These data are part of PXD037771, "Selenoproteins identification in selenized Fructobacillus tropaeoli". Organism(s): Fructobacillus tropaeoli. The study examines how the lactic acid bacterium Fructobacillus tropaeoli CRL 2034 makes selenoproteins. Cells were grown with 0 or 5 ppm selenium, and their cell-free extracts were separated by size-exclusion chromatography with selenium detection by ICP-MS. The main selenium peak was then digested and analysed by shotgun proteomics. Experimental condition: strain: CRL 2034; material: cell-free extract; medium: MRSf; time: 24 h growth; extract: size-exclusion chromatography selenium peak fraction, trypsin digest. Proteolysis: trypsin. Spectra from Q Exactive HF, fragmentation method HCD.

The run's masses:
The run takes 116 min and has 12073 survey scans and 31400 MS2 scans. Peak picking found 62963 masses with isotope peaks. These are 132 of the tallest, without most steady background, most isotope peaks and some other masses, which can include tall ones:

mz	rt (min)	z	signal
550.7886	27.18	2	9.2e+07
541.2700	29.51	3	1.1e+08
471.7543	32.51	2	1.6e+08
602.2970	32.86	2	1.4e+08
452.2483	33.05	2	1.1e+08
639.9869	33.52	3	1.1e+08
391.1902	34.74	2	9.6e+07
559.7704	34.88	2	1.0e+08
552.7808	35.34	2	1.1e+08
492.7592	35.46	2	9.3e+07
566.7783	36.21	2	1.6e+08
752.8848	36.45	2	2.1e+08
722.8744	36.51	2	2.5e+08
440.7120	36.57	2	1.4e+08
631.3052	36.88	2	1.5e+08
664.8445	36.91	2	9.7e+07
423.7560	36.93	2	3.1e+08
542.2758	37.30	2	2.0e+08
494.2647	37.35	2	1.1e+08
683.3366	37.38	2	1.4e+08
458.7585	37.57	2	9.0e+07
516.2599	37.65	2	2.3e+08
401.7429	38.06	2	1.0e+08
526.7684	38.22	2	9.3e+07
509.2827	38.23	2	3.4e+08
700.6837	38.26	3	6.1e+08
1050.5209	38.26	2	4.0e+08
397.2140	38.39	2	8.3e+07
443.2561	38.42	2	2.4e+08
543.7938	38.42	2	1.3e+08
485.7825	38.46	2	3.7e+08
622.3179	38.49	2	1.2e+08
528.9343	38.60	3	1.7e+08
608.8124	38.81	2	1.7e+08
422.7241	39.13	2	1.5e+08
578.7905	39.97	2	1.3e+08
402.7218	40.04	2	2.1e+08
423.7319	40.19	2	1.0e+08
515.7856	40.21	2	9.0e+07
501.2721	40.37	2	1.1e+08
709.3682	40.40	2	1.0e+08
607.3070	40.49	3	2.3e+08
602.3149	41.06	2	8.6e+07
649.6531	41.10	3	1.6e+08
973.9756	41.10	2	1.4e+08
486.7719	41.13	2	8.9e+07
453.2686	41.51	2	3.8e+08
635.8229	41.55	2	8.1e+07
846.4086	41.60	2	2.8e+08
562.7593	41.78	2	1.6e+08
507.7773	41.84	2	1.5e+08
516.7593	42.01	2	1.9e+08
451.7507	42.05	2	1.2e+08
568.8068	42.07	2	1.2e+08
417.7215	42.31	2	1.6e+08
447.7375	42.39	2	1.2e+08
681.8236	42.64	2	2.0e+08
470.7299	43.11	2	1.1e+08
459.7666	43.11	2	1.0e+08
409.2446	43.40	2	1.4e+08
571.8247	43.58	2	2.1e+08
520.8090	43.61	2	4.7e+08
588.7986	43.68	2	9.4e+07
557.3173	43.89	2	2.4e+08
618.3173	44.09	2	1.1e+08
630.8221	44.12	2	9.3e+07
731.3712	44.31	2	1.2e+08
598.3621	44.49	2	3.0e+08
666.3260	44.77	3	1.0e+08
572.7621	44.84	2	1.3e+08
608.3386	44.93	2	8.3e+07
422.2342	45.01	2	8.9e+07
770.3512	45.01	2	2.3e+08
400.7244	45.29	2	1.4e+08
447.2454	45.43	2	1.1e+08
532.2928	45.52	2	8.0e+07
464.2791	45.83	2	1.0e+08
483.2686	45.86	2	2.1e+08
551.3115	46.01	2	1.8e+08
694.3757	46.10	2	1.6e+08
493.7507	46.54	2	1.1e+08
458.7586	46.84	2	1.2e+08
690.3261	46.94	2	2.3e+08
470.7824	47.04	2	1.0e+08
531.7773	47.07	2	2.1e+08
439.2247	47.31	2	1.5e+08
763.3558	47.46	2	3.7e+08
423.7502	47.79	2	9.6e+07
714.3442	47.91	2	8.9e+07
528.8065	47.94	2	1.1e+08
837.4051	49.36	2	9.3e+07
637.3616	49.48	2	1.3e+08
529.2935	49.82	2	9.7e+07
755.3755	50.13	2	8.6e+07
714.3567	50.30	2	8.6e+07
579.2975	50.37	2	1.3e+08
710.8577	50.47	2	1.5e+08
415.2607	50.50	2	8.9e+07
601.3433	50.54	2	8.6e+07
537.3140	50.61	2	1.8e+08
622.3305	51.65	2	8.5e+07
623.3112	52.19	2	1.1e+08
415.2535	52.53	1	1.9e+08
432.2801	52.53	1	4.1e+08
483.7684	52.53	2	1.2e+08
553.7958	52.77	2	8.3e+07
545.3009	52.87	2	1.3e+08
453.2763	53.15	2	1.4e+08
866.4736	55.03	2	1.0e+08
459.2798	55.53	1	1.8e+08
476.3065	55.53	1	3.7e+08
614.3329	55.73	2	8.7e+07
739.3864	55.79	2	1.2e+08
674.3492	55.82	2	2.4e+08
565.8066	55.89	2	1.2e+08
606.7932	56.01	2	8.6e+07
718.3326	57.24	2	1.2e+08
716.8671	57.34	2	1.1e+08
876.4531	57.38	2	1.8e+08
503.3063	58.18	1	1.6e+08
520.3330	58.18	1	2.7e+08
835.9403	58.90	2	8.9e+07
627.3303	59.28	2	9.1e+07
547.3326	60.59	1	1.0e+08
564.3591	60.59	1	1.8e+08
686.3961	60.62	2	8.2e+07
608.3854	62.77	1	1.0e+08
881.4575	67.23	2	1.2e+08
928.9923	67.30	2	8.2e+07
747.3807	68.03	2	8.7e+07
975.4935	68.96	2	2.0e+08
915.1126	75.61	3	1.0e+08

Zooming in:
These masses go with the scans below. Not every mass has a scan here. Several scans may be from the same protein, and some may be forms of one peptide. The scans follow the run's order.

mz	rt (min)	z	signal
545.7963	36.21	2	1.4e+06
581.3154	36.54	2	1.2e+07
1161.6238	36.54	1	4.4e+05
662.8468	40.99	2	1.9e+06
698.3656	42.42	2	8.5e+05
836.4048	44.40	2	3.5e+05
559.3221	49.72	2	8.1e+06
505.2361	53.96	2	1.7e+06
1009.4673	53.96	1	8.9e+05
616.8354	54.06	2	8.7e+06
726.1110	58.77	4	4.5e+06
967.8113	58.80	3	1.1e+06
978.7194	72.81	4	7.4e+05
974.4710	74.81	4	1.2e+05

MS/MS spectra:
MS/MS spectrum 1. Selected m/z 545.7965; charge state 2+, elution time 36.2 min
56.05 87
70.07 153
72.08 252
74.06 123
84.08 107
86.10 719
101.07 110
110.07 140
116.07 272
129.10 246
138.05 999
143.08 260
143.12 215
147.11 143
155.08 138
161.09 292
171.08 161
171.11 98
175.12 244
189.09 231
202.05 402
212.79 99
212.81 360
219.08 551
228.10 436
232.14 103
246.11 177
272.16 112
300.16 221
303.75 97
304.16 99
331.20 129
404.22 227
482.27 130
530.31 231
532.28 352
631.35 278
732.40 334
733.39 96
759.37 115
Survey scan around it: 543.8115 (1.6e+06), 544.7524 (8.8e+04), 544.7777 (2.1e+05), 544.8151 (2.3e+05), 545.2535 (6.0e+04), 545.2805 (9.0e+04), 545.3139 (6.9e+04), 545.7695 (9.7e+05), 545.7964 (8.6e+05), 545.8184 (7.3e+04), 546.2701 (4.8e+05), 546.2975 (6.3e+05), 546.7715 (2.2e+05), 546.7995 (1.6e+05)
Proposed sequence: STGLTVQSAAR (0.99)
From: Or a related oxidoreductase (FadH2) (R53137_KAKDMLNK_00078, A0ABN9YIA0)
Peak assignments: imm V (72.08), imm T (74.06), imm L/I (86.10), imm Q (101.07), a2 (161.09), b2-H2O (171.08), y1 (175.12), b2 (189.09), b3-H2O (228.10), b3 (246.11), internal TGL (272.16), y4 (404.22), y5 (532.28), y6 (631.35), y7 (732.40)

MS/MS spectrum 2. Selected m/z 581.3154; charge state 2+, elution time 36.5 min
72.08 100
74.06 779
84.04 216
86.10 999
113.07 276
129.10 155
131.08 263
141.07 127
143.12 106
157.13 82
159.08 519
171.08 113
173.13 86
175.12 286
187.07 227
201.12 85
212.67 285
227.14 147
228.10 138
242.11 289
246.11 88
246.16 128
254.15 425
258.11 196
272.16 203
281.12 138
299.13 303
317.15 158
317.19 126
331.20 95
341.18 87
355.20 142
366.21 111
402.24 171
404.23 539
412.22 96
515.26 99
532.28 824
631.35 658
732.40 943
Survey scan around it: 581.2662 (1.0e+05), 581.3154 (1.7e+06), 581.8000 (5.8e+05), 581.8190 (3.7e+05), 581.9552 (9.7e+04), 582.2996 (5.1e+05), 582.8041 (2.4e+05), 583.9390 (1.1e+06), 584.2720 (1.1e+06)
Compared with scan 1, this peptide measures about 71.04 Da heavier. Recurring here: scan 1's y1, y4, y5, y6 and y7. Shifted by that mass: that scan's b3 to 317.15 (b4 here).
Proposed sequence: ASTGLTVQSAAR (0.99)
From: Or a related oxidoreductase (FadH2) (R53137_KAKDMLNK_00078, A0ABN9YIA0)
Peak assignments: imm V (72.08), imm T (74.06), imm Q-NH3 (84.04), imm L/I (86.10), a2 (131.08), b2-H2O (141.07), b2 (159.08), internal TV-CO (173.13), y1 (175.12), internal TV (201.12), internal STG-H2O (228.10), b3-H2O (242.11), internal STG (246.11), y2 (246.16), internal TGL-H2O (254.15), internal TGL (272.16), b4-H2O (299.13), b4 (317.15), y3 (317.19), y4 (404.23), b5-H2O (412.22), y5-NH3 (515.26), y5 (532.28), y6 (631.35), y7 (732.40)

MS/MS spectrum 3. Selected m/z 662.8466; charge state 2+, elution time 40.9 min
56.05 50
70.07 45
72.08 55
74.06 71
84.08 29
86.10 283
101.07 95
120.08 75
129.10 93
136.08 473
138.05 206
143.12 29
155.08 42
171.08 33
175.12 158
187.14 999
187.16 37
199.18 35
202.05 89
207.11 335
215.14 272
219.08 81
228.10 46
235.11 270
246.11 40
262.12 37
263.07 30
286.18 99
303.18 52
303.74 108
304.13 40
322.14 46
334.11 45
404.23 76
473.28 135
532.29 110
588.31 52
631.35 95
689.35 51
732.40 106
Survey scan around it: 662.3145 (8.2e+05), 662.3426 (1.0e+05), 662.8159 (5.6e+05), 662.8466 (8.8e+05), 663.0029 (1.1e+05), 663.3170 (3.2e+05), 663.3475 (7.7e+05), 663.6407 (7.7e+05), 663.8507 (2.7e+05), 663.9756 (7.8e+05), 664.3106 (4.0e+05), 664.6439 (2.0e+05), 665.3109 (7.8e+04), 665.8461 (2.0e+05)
Compared with scan 2, the neutral mass is about 163.06 Da heavier. Shared peaks include scan 2's y1, y4, y5, y6 and y7. Shifted by that mass: that scan's b2 to 322.14 (b3 here).
Proposed sequence: YASTGLTVQSAAR (0.99)
From: Or a related oxidoreductase (FadH2) (R53137_KAKDMLNK_00078, A0ABN9YIA0)
Peak assignments: imm V (72.08), imm T (74.06), imm L/I (86.10), imm Q (101.07), imm Y (136.08), y1 (175.12), internal LT-CO (187.14), a2 (207.11), internal LT (215.14), internal STG-H2O (228.10), b2 (235.11), internal STG (246.11), b3-H2O (304.13), b3 (322.14), y4 (404.23), y5 (532.29), y6 (631.35), y7 (732.40)

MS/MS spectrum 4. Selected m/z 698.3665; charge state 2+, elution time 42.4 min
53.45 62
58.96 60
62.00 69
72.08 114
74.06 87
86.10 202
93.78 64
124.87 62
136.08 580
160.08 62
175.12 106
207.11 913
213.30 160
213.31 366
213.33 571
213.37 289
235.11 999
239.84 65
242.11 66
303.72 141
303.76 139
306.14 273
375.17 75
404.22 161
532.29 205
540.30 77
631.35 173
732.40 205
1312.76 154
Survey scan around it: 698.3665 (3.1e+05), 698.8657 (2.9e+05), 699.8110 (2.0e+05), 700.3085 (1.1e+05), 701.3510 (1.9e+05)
Relative to scan 3, the neutral mass is about 71.04 Da heavier. Recurring here: scan 3's y1, y4, y5, y6 and y7. Moved by the same mass: scan 3's b2 to 306.14 (b3 here).
Proposed sequence: AYASTGLTVQSAAR (0.99)
From: Or a related oxidoreductase (FadH2) (R53137_KAKDMLNK_00078, A0ABN9YIA0)
Peak assignments: imm V (72.08), imm T (74.06), imm L/I (86.10), imm Y (136.08), y1 (175.12), a2 (207.11), b2 (235.11), b3 (306.14), b4-H2O (375.17), y4 (404.22), y5 (532.29), y6 (631.35), y7 (732.40)

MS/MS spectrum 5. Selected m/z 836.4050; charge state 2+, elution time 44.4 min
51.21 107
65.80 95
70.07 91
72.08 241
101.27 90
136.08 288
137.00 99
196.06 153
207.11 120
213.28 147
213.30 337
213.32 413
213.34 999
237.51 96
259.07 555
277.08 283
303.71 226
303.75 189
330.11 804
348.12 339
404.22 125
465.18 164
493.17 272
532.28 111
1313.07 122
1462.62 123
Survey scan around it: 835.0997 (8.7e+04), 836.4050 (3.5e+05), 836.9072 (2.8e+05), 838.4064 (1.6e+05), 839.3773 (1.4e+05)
Proposed sequence: EM(+15.99)AYASTGLTVQSAAR (0.90)
From: Or a related oxidoreductase (FadH2) (R53137_KAKDMLNK_00078, A0ABN9YIA0)
Peak assignments: imm V (72.08), imm Y (136.08), b2-H2O (259.07), b2 (277.08), b3-H2O (330.11), b3 (348.12), y4 (404.22), b4-H2O (493.17), y5 (532.28)

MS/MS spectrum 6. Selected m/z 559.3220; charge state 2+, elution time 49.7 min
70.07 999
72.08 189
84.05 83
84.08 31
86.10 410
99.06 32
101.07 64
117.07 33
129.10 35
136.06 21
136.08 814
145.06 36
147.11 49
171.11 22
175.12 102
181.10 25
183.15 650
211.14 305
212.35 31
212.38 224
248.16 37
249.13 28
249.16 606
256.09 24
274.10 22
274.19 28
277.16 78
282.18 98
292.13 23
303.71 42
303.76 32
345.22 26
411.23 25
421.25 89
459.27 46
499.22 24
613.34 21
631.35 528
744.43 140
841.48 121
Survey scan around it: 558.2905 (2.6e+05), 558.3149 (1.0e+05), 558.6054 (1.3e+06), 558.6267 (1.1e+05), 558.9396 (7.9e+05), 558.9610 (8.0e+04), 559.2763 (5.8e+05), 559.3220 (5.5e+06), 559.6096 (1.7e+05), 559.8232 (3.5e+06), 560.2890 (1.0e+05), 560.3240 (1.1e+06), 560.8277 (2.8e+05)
Proposed sequence: YIPLATNAVR (0.99)
From: Or a related oxidoreductase (FadH2) (R53137_KAKDMLNK_00078, A0ABN9YIA0)
Peak assignments: imm P (70.07), imm V (72.08), imm L/I (86.10), imm Y (136.08), internal AV (171.11), y1 (175.12), internal IP-CO (183.15), internal IP (211.14), a2 (249.16), y2 (274.19), b2 (277.16), internal PLA (282.18), y3 (345.22), y8^2 (421.25), y4 (459.27), y6-H2O (613.34), y6 (631.35), y7 (744.43), y8 (841.48)

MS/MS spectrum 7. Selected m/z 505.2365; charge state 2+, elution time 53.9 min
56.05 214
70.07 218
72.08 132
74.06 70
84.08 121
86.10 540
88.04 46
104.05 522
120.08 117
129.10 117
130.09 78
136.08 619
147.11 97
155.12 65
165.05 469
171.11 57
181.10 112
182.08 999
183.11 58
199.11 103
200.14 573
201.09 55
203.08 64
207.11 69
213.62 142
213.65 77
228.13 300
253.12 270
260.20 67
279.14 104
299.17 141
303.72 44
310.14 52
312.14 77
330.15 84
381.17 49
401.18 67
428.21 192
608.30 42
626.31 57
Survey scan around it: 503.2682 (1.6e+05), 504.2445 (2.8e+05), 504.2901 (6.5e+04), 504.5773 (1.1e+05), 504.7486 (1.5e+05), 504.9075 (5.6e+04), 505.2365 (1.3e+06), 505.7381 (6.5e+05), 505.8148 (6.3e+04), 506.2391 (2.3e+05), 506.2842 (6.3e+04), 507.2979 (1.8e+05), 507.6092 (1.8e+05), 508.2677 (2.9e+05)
Proposed sequence: NIAEPTMAY (0.99)
From: Or a related oxidoreductase (FadH2) (R53137_KAKDMLNK_00078, A0ABN9YIA0)
Peak assignments: imm P (70.07), imm T (74.06), imm L/I (86.10), imm M (104.05), imm Y (136.08), internal PT-CO (171.11), internal PT-H2O (181.10), y1 (182.08), internal PT (199.11), a2 (200.14), internal AE (201.09), internal MA (203.08), b2 (228.13), y2 (253.12), b3 (299.17), internal PTM-H2O (312.14), internal PTM (330.15), internal PTMA (401.18), b4 (428.21), b6-H2O (608.30), b6 (626.31)

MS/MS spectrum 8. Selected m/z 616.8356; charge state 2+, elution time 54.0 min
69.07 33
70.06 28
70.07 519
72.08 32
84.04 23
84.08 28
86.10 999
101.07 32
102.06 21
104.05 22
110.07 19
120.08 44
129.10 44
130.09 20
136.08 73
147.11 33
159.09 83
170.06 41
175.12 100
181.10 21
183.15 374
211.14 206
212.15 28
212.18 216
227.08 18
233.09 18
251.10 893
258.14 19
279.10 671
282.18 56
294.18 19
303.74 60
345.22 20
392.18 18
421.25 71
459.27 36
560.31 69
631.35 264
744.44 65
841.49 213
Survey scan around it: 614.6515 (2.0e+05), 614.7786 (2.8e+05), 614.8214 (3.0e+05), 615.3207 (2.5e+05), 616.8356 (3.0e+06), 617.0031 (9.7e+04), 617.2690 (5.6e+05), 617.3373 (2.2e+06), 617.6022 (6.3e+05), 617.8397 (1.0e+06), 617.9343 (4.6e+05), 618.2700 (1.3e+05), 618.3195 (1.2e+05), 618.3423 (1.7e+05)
Compared with scan 6, this peptide measures about 115.03 Da heavier. Shared peaks include scan 6's y1, y3, y4, y6, y7, y8 and y8^2. Moved by the same mass: that scan's b2 to 392.18 (b3 here).
Proposed sequence: DYIPLATNAVR (0.99)
From: Or a related oxidoreductase (FadH2) (R53137_KAKDMLNK_00078, A0ABN9YIA0)
Peak assignments: imm P (70.07), imm V (72.08), imm L/I (86.10), imm Y (136.08), y1 (175.12), internal IP-CO (183.15), internal IP (211.14), a2 (251.10), b2 (279.10), internal PLA (282.18), y3 (345.22), b3 (392.18), y8^2 (421.25), y4 (459.27), y5 (560.31), y6 (631.35), y7 (744.44), y8 (841.49)

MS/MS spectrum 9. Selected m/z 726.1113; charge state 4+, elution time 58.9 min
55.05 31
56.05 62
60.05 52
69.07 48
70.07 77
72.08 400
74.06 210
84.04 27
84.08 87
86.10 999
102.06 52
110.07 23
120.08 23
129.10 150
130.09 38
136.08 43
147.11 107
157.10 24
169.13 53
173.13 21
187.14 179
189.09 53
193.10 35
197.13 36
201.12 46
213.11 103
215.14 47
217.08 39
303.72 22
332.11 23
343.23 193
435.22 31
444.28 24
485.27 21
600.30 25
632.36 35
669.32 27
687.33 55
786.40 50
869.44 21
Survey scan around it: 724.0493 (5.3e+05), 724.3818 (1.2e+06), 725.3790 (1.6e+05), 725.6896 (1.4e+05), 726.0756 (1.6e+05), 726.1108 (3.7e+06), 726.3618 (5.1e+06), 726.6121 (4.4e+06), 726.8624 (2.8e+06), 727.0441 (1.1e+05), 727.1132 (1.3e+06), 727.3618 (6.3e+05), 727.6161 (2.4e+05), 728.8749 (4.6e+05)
Proposed sequence: KGVEADSVTISEDYRPDFM(+15.99)LSTTPVK (0.90)
From: Or a related oxidoreductase (FadH2) (R53137_KAKDMLNK_00078, A0ABN9YIA0)
Peak assignments: imm S (60.05), imm P (70.07), imm V (72.08), y1^2 (74.06), imm E-H2O (84.04), imm K-NH3 (84.08), imm L/I (86.10), imm E (102.06), imm F (120.08), y1-H2O (129.10), y1-NH3 (130.09), imm Y (136.08), y1 (147.11), internal GV (157.10), internal PV-CO (169.13), internal VT-CO (173.13), internal TI-CO (187.14), internal ST (189.09), internal PV (197.13), internal VT (201.12), internal TI (215.14), internal SE (217.08), internal SED (332.11), y3 (343.23), b9-H2O^2 (435.22), y4 (444.28), b5 (485.27), b6 (600.30), y6 (632.36), b7-H2O (669.32), b7 (687.33), b8 (786.40), b9-H2O (869.44)

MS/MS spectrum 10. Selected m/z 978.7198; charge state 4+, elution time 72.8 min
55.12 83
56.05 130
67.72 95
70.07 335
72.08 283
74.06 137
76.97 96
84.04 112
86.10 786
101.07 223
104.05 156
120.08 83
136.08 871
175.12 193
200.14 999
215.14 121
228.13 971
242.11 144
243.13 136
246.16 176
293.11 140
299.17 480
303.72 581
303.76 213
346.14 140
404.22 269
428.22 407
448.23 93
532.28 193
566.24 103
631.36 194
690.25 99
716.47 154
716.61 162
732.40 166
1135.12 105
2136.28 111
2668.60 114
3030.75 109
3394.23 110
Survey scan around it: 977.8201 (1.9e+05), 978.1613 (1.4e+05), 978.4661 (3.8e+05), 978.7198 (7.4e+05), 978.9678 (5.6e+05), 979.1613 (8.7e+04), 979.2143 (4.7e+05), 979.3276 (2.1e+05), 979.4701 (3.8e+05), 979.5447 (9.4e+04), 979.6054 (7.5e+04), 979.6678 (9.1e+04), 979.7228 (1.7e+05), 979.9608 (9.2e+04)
Proposed sequence: NIAEPTM(+15.99)AYQGTQATSAVELYEMAYASTGLTVQSAAR as its M+1 isotope (0.45) or NIAEPTMAYQGTQATSAVELYEM(+15.99)AYASTGLTVQSAAR as its M+1 isotope (0.45)
From: Or a related oxidoreductase (FadH2) (R53137_KAKDMLNK_00078, A0ABN9YIA0)
Peak assignments for the first candidate: imm P (70.07), imm V (72.08), imm T (74.06), imm E-H2O (84.04), imm L/I (86.10), imm Q (101.07), imm M (104.05), imm Y (136.08), y1 (175.12), a2 (200.14), internal LT (215.14), b2 (228.13), internal EL (243.13), y2 (246.16), internal YE (293.11), b3 (299.17), y4 (404.22), b4 (428.22), y5 (532.28), y6 (631.36), y7 (732.40)

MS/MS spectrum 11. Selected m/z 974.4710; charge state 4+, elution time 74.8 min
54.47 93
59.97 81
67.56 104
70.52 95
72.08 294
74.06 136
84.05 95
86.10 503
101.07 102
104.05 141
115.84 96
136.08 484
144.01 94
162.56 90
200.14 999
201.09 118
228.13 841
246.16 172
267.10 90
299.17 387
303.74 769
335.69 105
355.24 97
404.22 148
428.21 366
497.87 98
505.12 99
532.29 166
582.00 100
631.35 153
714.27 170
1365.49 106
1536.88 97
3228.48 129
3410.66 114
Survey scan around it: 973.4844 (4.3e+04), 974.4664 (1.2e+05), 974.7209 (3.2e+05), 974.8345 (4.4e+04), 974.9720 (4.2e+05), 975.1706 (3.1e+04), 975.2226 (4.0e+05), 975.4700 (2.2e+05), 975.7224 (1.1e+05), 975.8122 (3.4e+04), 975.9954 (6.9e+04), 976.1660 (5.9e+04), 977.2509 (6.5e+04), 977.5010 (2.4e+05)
Against scan 4, this peptide measures about 2499.14 Da heavier. Shared peaks include scan 4's y4, y5 and y6.
Proposed sequence: NIAEPTMAYQGTQATSAVELYEMAYASTGLTVQSAAR (0.60)
From: Or a related oxidoreductase (FadH2) (R53137_KAKDMLNK_00078, A0ABN9YIA0), if the peptide is right
Peak assignments: imm V (72.08), imm T (74.06), imm E-H2O (84.05), imm L/I (86.10), imm Q (101.07), imm M (104.05), imm Y (136.08), a2 (200.14), internal AE (201.09), b2 (228.13), y2 (246.16), b3 (299.17), y4 (404.22), b4 (428.21), y5 (532.29), y6 (631.35)

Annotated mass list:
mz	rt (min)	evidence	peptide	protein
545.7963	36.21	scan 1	STGLTVQSAAR	Or a related oxidoreductase (FadH2) (A0ABN9YIA0)
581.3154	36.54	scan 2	ASTGLTVQSAAR	Or a related oxidoreductase (FadH2) (A0ABN9YIA0)
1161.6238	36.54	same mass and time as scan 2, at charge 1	ASTGLTVQSAAR	Or a related oxidoreductase (FadH2) (A0ABN9YIA0)
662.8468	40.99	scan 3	YASTGLTVQSAAR	Or a related oxidoreductase (FadH2) (A0ABN9YIA0)
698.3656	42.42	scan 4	AYASTGLTVQSAAR	Or a related oxidoreductase (FadH2) (A0ABN9YIA0)
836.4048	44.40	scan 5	EM(+15.99)AYASTGLTVQSAAR	Or a related oxidoreductase (FadH2) (A0ABN9YIA0)
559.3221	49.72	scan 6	YIPLATNAVR	Or a related oxidoreductase (FadH2) (A0ABN9YIA0)
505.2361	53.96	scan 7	NIAEPTMAY	Or a related oxidoreductase (FadH2) (A0ABN9YIA0)
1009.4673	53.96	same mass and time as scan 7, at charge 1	NIAEPTMAY	Or a related oxidoreductase (FadH2) (A0ABN9YIA0)
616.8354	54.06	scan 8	DYIPLATNAVR	Or a related oxidoreductase (FadH2) (A0ABN9YIA0)
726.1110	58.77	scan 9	KGVEADSVTISEDYRPDFM(+15.99)LSTTPVK	Or a related oxidoreductase (FadH2) (A0ABN9YIA0)
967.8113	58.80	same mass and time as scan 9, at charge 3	KGVEADSVTISEDYRPDFM(+15.99)LSTTPVK	Or a related oxidoreductase (FadH2) (A0ABN9YIA0)
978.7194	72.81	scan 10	NIAEPTM(+15.99)AYQGTQATSAVELYEMAYASTGLTVQSAAR as its M+1 isotope (site uncertain)	Or a related oxidoreductase (FadH2) (A0ABN9YIA0)
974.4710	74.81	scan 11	NIAEPTMAYQGTQATSAVELYEMAYASTGLTVQSAAR (uncertain)	Or a related oxidoreductase (FadH2) (A0ABN9YIA0), if the peptide is right

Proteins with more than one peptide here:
- Scans 1, 2, 3, 4, 5, 6, 7, 8, 9 and 10: 10 peptides of Or a related oxidoreductase (FadH2) (R53137_KAKDMLNK_00078, A0ABN9YIA0). These scans cover residues 292-302 and 310-372 of its 446 residues. Scan 11 may belong here too.